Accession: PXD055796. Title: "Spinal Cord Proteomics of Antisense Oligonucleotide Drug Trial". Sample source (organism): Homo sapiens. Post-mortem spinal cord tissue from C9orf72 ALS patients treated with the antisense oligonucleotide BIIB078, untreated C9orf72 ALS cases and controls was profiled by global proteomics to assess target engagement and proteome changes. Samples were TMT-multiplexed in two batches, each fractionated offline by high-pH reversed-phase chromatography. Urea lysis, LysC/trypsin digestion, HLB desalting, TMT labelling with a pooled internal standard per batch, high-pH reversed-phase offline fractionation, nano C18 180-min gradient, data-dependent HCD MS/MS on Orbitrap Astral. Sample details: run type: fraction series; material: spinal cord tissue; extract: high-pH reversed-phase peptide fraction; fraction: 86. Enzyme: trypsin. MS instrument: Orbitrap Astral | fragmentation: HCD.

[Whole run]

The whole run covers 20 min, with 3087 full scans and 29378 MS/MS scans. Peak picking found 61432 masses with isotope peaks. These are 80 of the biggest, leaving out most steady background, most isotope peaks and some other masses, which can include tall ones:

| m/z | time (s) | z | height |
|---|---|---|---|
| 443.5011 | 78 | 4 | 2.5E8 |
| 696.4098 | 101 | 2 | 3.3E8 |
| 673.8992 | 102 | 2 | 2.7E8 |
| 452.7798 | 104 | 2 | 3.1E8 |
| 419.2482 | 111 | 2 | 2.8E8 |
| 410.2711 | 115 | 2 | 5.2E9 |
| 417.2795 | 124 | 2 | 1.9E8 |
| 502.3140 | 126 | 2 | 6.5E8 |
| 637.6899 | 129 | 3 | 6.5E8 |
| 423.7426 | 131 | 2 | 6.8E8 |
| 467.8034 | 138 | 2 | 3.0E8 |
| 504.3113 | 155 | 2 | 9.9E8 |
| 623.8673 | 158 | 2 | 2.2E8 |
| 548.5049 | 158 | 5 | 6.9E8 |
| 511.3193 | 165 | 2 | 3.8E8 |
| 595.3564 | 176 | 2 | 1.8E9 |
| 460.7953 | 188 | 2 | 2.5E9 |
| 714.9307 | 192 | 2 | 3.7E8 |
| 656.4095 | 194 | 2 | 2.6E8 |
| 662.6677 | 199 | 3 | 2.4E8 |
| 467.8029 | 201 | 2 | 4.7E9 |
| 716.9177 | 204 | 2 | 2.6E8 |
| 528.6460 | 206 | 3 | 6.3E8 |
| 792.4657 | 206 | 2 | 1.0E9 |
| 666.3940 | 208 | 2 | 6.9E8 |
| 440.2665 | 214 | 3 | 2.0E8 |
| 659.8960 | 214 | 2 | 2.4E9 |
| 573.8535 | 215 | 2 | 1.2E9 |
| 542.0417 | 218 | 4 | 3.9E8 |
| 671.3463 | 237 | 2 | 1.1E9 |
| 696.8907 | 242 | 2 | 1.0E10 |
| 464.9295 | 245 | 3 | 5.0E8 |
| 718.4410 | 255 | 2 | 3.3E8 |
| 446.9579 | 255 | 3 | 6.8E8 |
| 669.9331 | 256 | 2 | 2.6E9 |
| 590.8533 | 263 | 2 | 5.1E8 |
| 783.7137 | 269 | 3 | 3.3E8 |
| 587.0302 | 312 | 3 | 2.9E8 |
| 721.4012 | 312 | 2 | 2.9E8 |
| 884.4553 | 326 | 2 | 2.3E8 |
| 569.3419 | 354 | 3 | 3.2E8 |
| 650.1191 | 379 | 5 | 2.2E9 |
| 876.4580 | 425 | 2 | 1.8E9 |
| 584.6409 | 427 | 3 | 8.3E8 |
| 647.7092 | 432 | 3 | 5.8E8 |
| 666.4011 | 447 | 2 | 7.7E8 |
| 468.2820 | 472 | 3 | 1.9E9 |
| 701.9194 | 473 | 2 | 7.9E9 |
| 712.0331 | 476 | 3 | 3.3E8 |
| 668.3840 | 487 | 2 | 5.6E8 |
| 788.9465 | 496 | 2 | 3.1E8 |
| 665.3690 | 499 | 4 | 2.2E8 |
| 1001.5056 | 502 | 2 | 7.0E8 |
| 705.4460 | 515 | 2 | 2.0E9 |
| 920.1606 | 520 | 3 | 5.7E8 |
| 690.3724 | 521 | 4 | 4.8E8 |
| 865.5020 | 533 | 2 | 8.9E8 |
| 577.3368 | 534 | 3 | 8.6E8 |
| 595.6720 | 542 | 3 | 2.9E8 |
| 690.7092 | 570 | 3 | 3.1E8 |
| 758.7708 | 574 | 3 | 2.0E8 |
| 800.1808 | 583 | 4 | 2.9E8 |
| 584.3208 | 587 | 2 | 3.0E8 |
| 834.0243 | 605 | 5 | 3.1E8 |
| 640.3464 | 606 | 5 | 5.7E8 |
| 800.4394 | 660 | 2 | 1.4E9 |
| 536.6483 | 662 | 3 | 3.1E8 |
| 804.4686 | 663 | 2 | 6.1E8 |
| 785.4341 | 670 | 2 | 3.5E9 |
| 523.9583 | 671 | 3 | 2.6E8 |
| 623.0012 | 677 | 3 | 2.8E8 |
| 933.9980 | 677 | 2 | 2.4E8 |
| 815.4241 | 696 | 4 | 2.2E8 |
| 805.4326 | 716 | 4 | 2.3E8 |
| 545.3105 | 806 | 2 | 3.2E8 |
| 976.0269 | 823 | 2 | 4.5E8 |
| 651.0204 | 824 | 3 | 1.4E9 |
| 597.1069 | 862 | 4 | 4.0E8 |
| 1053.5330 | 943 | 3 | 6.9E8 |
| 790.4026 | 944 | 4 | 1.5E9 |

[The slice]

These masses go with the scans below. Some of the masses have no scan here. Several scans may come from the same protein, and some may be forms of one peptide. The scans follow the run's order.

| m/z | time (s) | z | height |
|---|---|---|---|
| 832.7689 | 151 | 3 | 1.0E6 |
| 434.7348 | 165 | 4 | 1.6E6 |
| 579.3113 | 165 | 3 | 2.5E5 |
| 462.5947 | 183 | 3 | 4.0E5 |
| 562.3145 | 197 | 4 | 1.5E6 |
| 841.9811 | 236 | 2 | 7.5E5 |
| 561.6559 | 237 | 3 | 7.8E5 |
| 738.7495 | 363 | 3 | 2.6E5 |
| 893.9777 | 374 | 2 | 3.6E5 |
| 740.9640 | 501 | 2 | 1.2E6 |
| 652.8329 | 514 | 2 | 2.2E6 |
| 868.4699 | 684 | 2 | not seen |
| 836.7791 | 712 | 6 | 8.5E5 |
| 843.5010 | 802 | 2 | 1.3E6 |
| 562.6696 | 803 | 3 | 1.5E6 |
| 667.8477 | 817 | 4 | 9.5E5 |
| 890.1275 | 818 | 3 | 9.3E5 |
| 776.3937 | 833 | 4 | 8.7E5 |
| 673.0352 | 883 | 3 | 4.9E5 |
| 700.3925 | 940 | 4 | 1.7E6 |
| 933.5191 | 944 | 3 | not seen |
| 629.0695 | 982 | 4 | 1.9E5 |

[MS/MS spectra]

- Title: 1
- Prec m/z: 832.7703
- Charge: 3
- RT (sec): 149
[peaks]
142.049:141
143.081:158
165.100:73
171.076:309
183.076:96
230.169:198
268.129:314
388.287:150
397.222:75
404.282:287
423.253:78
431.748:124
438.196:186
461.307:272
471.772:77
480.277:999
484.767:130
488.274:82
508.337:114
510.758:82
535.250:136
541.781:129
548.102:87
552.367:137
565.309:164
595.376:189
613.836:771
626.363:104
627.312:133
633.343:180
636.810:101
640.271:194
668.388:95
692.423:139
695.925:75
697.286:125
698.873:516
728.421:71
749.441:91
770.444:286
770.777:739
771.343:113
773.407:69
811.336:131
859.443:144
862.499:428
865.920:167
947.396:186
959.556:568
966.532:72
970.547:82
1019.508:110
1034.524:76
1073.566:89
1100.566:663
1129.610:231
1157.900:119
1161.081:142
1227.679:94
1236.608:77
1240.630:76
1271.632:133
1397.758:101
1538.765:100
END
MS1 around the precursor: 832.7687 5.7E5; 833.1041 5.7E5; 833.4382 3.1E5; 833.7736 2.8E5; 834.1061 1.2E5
First choice: [TMTpro]-VGPP[Oxidation]GSNGNP[Oxidation]GPP[Oxidation]GPP[Oxidation]GPSGK[TMTpro]
Match confidence: fair
Ions assigned: 508.337 (y2) | 595.376 (y3) | 692.423 (y4) | 749.441 (y5) | 862.499 (y6) | 431.748 (y6++) | 959.556 (y7) | 480.277 (y7++) | 1129.610 (y9) | 565.309 (y9++) | 613.836 (y10++) | 698.873 (y12++) | 404.282 (b1) | 461.307 (b2) | 728.421 (b5) | 1100.566 (b9) | 471.772 (y7-NH3++) | 633.343 (y11-H2O++) | 143.081 (int(P[Oxidation]G-CO)) | 171.076 (int(P[Oxidation]G)) | 268.129 (int(GPP[Oxidation])) | 438.196 (int(P[Oxidation]GPP[Oxidation]G)) | 535.250 (int(P[Oxidation]GPP[Oxidation]GP))

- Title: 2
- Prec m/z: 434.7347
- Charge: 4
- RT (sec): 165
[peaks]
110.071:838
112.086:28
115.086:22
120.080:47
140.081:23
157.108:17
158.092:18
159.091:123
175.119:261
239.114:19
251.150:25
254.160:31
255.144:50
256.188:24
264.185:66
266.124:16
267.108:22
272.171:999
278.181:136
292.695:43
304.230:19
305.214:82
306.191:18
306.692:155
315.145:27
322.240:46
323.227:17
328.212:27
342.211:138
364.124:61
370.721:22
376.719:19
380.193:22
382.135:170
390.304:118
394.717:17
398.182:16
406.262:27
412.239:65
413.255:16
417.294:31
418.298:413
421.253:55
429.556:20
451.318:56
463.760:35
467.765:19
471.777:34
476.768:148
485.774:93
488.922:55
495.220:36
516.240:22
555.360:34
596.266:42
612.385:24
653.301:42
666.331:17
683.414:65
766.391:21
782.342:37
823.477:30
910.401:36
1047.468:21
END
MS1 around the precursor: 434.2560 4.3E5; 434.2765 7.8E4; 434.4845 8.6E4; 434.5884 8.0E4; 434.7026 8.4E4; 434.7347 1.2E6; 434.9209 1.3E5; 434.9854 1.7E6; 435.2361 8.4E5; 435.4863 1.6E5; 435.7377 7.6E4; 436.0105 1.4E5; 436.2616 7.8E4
First choice: [TMTpro]-LHGAWTLHEDPR
Match confidence: firm
Ions assigned: 175.119 (y1) | 272.171 (y2) | 516.240 (y4) | 653.301 (y5) | 418.298 (b1) | 555.360 (b2) | 278.181 (b2++) | 306.692 (b3++) | 683.414 (b4) | 342.211 (b4++) | 485.774 (b6++) | 488.922 (b10+++) | 157.108 (y1-H2O) | 158.092 (y1-NH3) | 254.160 (y2-H2O) | 255.144 (y2-NH3) | 476.768 (b6-H2O++) | 390.304 (a1) | 239.114 (int(HE-CO)) | 251.150 (int(LH)) | 266.124 (int(HGA)) | 267.108 (int(HE)) | 315.145 (int(GAW)) | 364.124 (int(HED-H2O)) | 380.193 (int(LHE)) | 382.135 (int(HED)) | 495.220 (int(LHED)) | 110.071 (imm H) | 112.086 (imm R-NH3) | 159.091 (imm W) | 305.214 (whole tag)

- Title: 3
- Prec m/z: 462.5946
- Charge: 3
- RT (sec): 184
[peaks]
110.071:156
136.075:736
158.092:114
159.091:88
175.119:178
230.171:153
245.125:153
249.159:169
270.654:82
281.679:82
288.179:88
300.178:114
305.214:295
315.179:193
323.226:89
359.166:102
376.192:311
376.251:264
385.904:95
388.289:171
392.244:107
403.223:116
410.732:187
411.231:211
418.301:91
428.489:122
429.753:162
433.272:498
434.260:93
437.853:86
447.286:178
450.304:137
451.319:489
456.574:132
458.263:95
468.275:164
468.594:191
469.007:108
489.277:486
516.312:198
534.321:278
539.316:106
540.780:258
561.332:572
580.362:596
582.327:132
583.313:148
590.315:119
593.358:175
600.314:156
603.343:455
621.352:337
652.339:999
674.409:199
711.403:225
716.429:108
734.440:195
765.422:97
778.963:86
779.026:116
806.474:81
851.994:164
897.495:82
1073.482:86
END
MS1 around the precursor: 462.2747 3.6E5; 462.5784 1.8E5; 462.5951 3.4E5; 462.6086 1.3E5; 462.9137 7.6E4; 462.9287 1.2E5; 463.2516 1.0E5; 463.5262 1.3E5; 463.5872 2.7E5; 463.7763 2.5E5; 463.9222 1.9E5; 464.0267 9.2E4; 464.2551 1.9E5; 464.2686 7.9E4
First choice: [TMTpro]-AASSIYINSR
Match confidence: firm
Ions assigned: 175.119 (y1) | 376.192 (y3) | 489.277 (y4) | 652.339 (y5) | 765.422 (y6) | 376.251 (b1) | 447.286 (b2) | 534.321 (b3) | 621.352 (b4) | 734.440 (b5) | 897.495 (b6) | 158.092 (y1-NH3) | 245.125 (y2-NH3) | 359.166 (y3-NH3) | 516.312 (b3-H2O) | 603.343 (b4-H2O) | 716.429 (b5-H2O) | 593.358 (a4) | 136.075 (imm Y) | 305.214 (whole tag)

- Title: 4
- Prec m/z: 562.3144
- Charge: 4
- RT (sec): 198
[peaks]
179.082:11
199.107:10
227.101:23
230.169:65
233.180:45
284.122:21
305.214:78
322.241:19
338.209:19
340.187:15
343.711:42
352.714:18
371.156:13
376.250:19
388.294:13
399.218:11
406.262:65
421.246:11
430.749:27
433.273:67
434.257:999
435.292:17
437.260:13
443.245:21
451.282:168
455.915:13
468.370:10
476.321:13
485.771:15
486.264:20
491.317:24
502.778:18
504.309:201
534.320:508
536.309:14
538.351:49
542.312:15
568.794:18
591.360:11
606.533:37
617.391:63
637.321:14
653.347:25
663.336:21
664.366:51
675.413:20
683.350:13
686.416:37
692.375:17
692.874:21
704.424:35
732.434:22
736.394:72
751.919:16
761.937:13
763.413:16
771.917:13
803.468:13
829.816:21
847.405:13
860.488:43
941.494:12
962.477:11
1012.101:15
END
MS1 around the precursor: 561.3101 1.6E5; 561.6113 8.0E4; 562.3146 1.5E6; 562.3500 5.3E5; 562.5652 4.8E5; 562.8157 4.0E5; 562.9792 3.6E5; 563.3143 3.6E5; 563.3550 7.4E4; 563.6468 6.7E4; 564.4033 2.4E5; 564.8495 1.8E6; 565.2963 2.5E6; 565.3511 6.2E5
First choice: [TMTpro]-AGAISASGPELQGAGHSK[TMTpro]
Match confidence: firm
Ions assigned: 538.351 (y2) | 675.413 (y3) | 338.209 (y3++) | 732.434 (y4) | 803.468 (y5) | 860.488 (y6) | 430.749 (y6++) | 664.366 (y10++) | 443.245 (y10+++) | 692.874 (y11++) | 736.394 (y12++) | 771.917 (y13++) | 376.250 (b1) | 433.273 (b2) | 504.309 (b3) | 617.391 (b4) | 704.424 (b5) | 485.771 (y7-H2O++) | 486.264 (y7-NH3++) | 542.312 (y8-H2O++) | 686.416 (b5-H2O) | 284.122 (int(GPE)) | 340.187 (int(PEL)) | 371.156 (int(SGPE)) | 305.214 (whole tag)

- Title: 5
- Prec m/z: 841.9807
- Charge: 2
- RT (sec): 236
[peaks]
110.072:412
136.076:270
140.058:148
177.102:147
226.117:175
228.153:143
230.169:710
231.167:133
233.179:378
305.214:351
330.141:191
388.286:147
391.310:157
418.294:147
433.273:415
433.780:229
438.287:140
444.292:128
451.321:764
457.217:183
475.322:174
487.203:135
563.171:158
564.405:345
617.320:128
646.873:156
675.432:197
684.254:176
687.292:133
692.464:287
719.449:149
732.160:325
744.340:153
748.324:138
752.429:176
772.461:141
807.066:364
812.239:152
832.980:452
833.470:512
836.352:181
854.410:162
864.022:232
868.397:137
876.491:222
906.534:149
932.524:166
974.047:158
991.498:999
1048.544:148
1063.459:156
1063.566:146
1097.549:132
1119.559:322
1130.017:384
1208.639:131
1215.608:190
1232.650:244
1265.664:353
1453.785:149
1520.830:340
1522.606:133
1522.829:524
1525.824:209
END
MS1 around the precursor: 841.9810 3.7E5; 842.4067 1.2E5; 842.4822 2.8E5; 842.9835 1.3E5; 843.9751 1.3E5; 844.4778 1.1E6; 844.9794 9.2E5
First choice: [TMTpro]-LGGSQEDQIK[TMTpro]
Match confidence: firm
Ions assigned: 451.321 (y1) | 564.405 (y2) | 692.464 (y3) | 1208.639 (y8) | 1265.664 (y9) | 418.294 (b1) | 475.322 (b2) | 876.491 (b6) | 991.498 (b7) | 1119.559 (b8) | 1232.650 (b9) | 675.432 (y3-NH3) | 1215.608 (b9-NH3) | 832.980 (p-H2O++) | 833.470 (p-NH3++) | 330.141 (int(GGSQ)) | 305.214 (whole tag)

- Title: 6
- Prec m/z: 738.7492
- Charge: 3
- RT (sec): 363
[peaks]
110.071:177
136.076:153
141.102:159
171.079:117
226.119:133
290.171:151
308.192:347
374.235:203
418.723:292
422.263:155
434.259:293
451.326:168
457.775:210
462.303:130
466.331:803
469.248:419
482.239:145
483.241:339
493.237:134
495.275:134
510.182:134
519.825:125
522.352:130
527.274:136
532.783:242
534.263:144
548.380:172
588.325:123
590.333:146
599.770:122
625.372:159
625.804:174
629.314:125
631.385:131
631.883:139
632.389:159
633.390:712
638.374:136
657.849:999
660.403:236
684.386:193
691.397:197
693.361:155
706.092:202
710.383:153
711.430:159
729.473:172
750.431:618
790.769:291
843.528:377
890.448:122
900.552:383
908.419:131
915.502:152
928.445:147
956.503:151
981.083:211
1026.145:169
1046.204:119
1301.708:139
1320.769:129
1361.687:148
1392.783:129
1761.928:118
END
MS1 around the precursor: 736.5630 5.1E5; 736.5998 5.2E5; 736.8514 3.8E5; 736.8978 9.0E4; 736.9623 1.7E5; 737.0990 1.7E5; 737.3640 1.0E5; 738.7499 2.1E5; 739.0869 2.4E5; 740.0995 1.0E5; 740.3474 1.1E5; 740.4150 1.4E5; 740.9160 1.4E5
First choice: [TMTpro]-GLTGPIGPP[Oxidation]GPAGANGEK[TMTpro]
Match confidence: speculative
Ions assigned: 451.326 (y1) | 657.849 (y11++) | 633.390 (b4) | 843.528 (b6) | 900.552 (b7) | 1392.783 (b13) | 548.380 (a3) | 226.119 (int(GPA))

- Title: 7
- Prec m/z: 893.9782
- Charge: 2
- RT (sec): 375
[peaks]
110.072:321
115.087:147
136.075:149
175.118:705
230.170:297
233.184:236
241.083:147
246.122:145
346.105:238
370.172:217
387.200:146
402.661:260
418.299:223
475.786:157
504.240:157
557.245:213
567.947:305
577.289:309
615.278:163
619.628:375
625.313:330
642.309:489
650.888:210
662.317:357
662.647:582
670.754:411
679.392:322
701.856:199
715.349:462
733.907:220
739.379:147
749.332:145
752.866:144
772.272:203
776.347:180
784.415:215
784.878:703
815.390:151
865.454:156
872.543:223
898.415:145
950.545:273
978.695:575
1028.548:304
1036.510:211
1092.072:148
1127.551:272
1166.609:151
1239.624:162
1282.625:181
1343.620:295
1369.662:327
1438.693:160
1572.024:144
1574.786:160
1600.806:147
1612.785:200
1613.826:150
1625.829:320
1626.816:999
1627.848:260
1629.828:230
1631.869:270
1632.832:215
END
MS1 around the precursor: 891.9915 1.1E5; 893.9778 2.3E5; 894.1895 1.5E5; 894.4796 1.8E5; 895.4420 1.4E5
First choice: [TMTpro]-LSSSTVAISYSPDR
Match confidence: good
Ions assigned: 175.118 (y1) | 387.200 (y3) | 1282.625 (y12) | 1369.662 (y13) | 418.299 (b1) | 679.392 (b4) | 950.545 (b7) | 370.172 (y3-NH3) | 136.075 (imm Y)

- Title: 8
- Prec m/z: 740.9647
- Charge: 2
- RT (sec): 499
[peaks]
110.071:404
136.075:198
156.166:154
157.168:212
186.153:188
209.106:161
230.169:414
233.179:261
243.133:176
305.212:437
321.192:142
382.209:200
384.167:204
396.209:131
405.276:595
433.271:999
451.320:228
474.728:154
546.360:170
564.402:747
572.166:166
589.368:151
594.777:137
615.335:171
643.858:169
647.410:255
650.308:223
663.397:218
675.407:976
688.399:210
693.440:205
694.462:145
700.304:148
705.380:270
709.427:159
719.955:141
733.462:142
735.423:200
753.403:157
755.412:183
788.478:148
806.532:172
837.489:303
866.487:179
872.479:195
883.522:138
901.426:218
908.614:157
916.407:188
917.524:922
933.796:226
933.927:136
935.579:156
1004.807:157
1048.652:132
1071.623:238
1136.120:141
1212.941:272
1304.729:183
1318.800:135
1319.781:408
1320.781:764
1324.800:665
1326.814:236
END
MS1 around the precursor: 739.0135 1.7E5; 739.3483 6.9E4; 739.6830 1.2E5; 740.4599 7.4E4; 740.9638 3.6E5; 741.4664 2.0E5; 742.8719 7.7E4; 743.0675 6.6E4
First choice: [TMTpro]-QLELEIK[TMTpro]
Match confidence: tentative
Competing matches: [TMTpro]-QLELELK[TMTpro], tentative
Mass alone cannot separate the I and L versions.
Ions assigned (first sequence): 451.320 (y1) | 564.402 (y2) | 693.440 (y3) | 806.532 (y4) | 935.579 (y5) | 1048.652 (y6) | 433.271 (b1) | 546.360 (b2) | 675.407 (b3) | 788.478 (b4) | 917.524 (b5) | 405.276 (a1) | 647.410 (a3) | 305.212 (whole tag)

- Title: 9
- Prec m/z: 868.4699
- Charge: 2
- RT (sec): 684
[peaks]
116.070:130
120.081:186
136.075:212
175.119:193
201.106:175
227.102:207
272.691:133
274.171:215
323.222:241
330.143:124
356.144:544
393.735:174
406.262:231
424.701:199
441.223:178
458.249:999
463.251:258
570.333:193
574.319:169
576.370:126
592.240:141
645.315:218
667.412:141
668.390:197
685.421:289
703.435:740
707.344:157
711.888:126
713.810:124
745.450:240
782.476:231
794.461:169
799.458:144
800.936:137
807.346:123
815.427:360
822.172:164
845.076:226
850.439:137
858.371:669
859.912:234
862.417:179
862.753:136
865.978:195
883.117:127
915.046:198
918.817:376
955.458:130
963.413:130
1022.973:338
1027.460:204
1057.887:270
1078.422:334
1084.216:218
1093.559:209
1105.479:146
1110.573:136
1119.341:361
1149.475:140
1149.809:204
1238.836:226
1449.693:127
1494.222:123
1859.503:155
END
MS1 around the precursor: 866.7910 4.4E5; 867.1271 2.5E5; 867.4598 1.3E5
First choice: [TMTpro]-TYVLPADVDPWR
Match confidence: tentative
Ions assigned: 175.119 (y1) | 458.249 (y3) | 955.458 (y8) | 406.262 (b1) | 668.390 (b3) | 441.223 (y3-NH3) | 136.075 (imm Y)

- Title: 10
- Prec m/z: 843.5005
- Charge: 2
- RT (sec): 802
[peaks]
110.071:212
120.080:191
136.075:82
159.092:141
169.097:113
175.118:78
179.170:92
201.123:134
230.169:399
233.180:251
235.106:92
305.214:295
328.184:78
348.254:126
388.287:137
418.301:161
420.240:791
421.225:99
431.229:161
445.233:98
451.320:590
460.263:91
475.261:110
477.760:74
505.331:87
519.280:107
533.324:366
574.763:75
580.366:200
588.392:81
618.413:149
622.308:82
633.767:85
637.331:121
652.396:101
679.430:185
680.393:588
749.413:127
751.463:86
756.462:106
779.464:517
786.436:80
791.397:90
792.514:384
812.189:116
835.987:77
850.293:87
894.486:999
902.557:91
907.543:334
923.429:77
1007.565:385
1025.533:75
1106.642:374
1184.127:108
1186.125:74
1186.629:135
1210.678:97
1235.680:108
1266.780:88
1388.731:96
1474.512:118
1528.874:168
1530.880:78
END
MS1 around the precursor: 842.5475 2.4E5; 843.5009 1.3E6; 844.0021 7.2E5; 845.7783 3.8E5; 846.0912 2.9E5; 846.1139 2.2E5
First choice: [TMTpro]-DLFVDLVEK[TMTpro]
Match confidence: firm
Ions assigned: 451.320 (y1) | 580.366 (y2) | 679.430 (y3) | 792.514 (y4) | 907.543 (y5) | 420.240 (b1) | 533.324 (b2) | 680.393 (b3) | 779.464 (b4) | 894.486 (b5) | 1007.565 (b6) | 1106.642 (b7) | 1235.680 (b8) | 505.331 (a2) | 652.396 (a3) | 751.463 (a4) | 328.184 (int(VDL)) | 120.080 (imm F) | 305.214 (whole tag)

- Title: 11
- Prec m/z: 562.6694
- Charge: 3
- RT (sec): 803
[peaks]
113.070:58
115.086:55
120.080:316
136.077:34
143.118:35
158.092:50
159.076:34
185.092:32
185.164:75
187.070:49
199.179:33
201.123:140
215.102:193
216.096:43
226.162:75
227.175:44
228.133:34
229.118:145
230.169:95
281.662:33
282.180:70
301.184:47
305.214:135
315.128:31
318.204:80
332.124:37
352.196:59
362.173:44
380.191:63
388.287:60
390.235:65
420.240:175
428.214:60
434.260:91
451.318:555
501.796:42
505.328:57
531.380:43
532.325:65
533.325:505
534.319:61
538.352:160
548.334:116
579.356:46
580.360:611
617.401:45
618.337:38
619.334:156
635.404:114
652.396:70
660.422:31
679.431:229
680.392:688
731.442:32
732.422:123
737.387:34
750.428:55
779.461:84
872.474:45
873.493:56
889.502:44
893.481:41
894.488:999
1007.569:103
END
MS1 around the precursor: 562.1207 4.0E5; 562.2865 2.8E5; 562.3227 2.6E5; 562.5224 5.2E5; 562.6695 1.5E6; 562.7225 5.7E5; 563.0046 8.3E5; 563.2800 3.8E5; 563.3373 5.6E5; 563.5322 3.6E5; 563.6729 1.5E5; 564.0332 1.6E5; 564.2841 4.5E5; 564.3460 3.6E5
Same neutral mass as scan 10, in a different charge state and at about the same time. The peaks in common include that scan's b2, b3, b4, b5, b6, y1, y2 and y3.
First choice: [TMTpro]-DLFVDLVEK[TMTpro]
Match confidence: firm
Ions assigned: 451.318 (y1) | 226.162 (y1++) | 580.360 (y2) | 679.431 (y3) | 420.240 (b1) | 533.325 (b2) | 680.392 (b3) | 779.461 (b4) | 894.488 (b5) | 1007.569 (b6) | 505.328 (a2) | 652.396 (a3) | 201.123 (int(DL-CO)) | 215.102 (int(VD)) | 229.118 (int(DL)) | 120.080 (imm F) | 305.214 (whole tag)

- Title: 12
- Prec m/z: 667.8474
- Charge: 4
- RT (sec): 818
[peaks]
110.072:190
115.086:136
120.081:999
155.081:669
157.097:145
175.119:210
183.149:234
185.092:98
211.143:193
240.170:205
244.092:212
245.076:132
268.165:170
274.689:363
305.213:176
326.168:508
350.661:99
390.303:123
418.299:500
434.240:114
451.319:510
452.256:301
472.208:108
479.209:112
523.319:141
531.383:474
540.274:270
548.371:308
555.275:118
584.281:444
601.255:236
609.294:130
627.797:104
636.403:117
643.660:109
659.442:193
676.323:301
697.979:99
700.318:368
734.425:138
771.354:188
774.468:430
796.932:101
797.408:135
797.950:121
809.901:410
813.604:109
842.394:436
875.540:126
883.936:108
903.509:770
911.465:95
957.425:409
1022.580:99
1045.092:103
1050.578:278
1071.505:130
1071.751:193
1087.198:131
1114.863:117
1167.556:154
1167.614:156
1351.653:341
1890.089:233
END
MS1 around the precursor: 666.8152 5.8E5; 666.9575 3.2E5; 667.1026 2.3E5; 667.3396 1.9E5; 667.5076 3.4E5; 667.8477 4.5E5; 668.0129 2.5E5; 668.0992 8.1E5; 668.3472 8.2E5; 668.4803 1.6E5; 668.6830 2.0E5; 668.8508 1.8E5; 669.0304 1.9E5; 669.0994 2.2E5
First choice: [TMTpro]-LLQDEFPGIPSPLDAAVEC[Carbamidomethyl]HR
Match confidence: firm
Ions assigned: 175.119 (y1) | 472.208 (y3) | 601.255 (y4) | 700.318 (y5) | 350.661 (y5++) | 771.354 (y6) | 842.394 (y7) | 957.425 (y8) | 479.209 (y8++) | 1167.556 (y10) | 584.281 (y10++) | 627.797 (y11++) | 1351.653 (y12) | 676.323 (y12++) | 809.901 (y15++) | 540.274 (y15+++) | 418.299 (b1) | 531.383 (b2) | 659.442 (b3) | 774.468 (b4) | 903.509 (b5) | 1050.578 (b6) | 390.303 (a1) | 1022.580 (a6) | 155.081 (int(PG)) | 157.097 (int(PS-CO)) | 183.149 (int(IP-CO)) | 185.092 (int(PS)) | 211.143 (int(IP)) | 244.092 (int(QD)) | 245.076 (int(DE)) | 268.165 (int(PGI)) | 326.168 (int(PLD)) | 110.072 (imm H) | 120.081 (imm F) | 305.213 (whole tag)

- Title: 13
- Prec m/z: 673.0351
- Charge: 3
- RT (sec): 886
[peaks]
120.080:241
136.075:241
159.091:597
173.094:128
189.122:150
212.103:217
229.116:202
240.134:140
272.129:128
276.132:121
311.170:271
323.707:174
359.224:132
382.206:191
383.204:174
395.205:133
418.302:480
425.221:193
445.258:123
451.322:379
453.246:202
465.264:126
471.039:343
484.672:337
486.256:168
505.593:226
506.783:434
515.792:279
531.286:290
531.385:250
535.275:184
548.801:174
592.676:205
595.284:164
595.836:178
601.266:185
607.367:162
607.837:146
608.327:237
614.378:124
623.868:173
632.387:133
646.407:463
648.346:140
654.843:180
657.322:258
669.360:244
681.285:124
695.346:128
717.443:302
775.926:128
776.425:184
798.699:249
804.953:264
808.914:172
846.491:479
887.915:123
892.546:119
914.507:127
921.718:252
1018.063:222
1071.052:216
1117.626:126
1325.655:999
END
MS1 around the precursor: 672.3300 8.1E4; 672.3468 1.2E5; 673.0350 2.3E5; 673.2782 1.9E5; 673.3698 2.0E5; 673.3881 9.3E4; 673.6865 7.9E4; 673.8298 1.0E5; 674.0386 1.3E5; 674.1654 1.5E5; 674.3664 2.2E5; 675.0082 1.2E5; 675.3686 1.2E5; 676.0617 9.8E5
First choice: [TMTpro]-LIDAETTAAAWPNVAAV
Match confidence: fair
Ions assigned: 189.122 (y2) | 359.224 (y4) | 418.302 (b1) | 531.385 (b2) | 646.407 (b3) | 717.443 (b4) | 846.491 (b5) | 159.091 (imm W)

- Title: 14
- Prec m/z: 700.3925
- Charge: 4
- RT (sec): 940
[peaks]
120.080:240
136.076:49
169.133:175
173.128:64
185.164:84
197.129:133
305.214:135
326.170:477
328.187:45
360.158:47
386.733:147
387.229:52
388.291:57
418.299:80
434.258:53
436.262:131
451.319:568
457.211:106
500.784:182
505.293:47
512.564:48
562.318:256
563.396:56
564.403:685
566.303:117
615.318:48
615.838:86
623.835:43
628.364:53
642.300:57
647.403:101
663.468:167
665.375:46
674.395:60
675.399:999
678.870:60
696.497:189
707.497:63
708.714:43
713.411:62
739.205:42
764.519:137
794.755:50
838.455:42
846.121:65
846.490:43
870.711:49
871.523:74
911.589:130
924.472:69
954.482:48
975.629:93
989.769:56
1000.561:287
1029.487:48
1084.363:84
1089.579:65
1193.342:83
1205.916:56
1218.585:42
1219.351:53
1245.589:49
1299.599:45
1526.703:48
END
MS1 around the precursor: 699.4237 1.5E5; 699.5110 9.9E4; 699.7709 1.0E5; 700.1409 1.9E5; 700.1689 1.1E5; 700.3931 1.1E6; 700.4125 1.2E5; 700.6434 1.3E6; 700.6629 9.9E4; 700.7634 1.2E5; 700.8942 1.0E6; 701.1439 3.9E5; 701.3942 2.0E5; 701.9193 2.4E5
First choice: [TMTpro]-AEGIPVEMVVIGDDSAFTVLK[TMTpro]
Match confidence: firm
Ions assigned: 451.319 (y1) | 564.403 (y2) | 663.468 (y3) | 764.519 (y4) | 911.589 (y5) | 678.870 (y10++) | 505.293 (b2) | 562.318 (b3) | 675.399 (b4) | 871.523 (b6) | 1000.561 (b7) | 647.403 (a4) | 169.133 (int(PV-CO)) | 197.129 (int(PV)) | 326.170 (int(PVE)) | 360.158 (int(VEM)) | 457.211 (int(PVEM)) | 120.080 (imm F) | 305.214 (whole tag)

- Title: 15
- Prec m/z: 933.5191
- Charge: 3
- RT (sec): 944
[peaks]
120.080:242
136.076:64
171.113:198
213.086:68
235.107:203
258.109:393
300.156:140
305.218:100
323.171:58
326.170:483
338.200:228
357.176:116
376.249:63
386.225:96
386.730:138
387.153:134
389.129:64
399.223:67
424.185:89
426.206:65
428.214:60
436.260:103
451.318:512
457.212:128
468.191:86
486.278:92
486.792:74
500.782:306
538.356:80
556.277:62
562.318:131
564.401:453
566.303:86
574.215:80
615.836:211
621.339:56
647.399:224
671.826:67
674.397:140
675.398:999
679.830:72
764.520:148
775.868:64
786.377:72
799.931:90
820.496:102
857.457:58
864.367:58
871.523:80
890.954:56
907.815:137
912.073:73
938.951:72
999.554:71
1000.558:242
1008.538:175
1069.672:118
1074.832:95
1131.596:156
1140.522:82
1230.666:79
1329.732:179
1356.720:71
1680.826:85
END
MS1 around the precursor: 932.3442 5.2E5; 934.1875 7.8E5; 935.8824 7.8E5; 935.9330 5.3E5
The same neutral mass as scan 14, at another charge and at about the same time. Shared peaks include that scan's b3, b4, b6, b7, y1, y2 and y4.
First choice: [TMTpro]-AEGIPVEMVVIGDDSAFTVLK[TMTpro]
Match confidence: firm
Ions assigned: 451.318 (y1) | 564.401 (y2) | 764.520 (y4) | 1356.720 (y10) | 376.249 (b1) | 562.318 (b3) | 675.398 (b4) | 871.523 (b6) | 1000.558 (b7) | 1131.596 (b8) | 1230.666 (b9) | 1329.732 (b10) | 647.399 (a4) | 300.156 (int(EGI)) | 326.170 (int(PVE)) | 389.129 (int(DDSA)) | 457.212 (int(PVEM)) | 556.277 (int(PVEMV)) | 120.080 (imm F)

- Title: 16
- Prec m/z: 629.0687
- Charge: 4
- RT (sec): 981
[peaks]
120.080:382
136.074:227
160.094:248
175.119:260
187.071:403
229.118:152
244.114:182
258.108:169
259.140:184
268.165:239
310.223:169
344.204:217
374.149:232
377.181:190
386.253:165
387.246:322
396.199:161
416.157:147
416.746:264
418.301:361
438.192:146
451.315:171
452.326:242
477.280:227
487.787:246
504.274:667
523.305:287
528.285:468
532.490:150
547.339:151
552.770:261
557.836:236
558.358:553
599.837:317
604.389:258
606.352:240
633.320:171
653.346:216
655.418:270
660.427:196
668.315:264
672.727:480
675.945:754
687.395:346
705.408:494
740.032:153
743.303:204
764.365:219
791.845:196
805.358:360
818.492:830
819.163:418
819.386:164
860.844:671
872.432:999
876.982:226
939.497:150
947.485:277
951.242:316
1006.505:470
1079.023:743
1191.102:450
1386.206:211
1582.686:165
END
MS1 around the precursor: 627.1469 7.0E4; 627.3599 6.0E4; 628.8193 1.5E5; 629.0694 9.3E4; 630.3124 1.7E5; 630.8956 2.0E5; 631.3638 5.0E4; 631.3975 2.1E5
First choice: [TMTpro]-LASEILMQNWDAAMEDLTR via the M+2 peak
Match confidence: good
Ions assigned: 175.119 (y1) | 504.274 (y4) | 633.320 (y5) | 764.365 (y6) | 418.301 (b1) | 705.408 (b4) | 818.492 (b5) | 259.140 (y2-NH3) | 558.358 (b3-H2O) | 687.395 (b4-H2O) | 258.108 (int(DAA)) | 374.149 (int(MQN)) | 416.157 (int(NWD))

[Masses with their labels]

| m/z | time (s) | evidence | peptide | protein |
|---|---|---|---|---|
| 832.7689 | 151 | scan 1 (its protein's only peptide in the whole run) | [TMTpro]-VGPP[Oxidation]GSNGNP[Oxidation]GPP[Oxidation]GPP[Oxidation]GPSGK[TMTpro] (uncertain) | COL2A1, if the peptide is right (rests on one peptide) |
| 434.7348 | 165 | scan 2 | [TMTpro]-LHGAWTLHEDPR | CAPN5 |
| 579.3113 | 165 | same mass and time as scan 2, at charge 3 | [TMTpro]-LHGAWTLHEDPR | CAPN5 |
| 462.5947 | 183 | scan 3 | [TMTpro]-AASSIYINSR | CAPN5 |
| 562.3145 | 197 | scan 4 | [TMTpro]-AGAISASGPELQGAGHSK[TMTpro] | AHNAK |
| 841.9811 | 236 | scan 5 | [TMTpro]-LGGSQEDQIK[TMTpro] | TALDO1 |
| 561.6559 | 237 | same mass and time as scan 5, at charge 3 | [TMTpro]-LGGSQEDQIK[TMTpro] | TALDO1 |
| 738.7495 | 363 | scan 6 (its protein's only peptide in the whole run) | [TMTpro]-GLTGPIGPP[Oxidation]GPAGANGEK[TMTpro] (only a guess) | COL2A1, if the peptide is right (rests on one peptide) |
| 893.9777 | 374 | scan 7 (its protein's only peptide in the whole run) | [TMTpro]-LSSSTVAISYSPDR | MAP7D2 (rests on one peptide) |
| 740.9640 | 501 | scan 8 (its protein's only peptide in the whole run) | [TMTpro]-QLELEIK[TMTpro] (I or L uncertain) | RUFY3 (or a close relative) (rests on one peptide) |
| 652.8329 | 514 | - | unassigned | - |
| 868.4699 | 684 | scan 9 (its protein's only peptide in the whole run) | [TMTpro]-TYVLPADVDPWR (uncertain) | HSPB2, if the peptide is right (rests on one peptide) |
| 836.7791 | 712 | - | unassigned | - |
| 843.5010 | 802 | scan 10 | [TMTpro]-DLFVDLVEK[TMTpro] | FIBP |
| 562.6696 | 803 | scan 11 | [TMTpro]-DLFVDLVEK[TMTpro] | FIBP |
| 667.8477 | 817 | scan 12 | [TMTpro]-LLQDEFPGIPSPLDAAVEC[Carbamidomethyl]HR | HPX |
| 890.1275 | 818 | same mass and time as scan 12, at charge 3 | [TMTpro]-LLQDEFPGIPSPLDAAVEC[Carbamidomethyl]HR | HPX |
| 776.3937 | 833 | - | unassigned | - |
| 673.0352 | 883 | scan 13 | [TMTpro]-LIDAETTAAAWPNVAAV (uncertain) | TKFC, if the peptide is right |
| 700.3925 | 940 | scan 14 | [TMTpro]-AEGIPVEMVVIGDDSAFTVLK[TMTpro] | TKFC |
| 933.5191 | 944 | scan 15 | [TMTpro]-AEGIPVEMVVIGDDSAFTVLK[TMTpro] | TKFC |
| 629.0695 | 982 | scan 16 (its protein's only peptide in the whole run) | [TMTpro]-LASEILMQNWDAAMEDLTR via the M+2 peak | EIF3E (rests on one peptide) |

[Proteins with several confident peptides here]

- Scans 2 and 3: 2 peptides of Calpain-5 (CAPN5, O15484). These scans cover residues 359-370 and 446-455 of its 640 residues.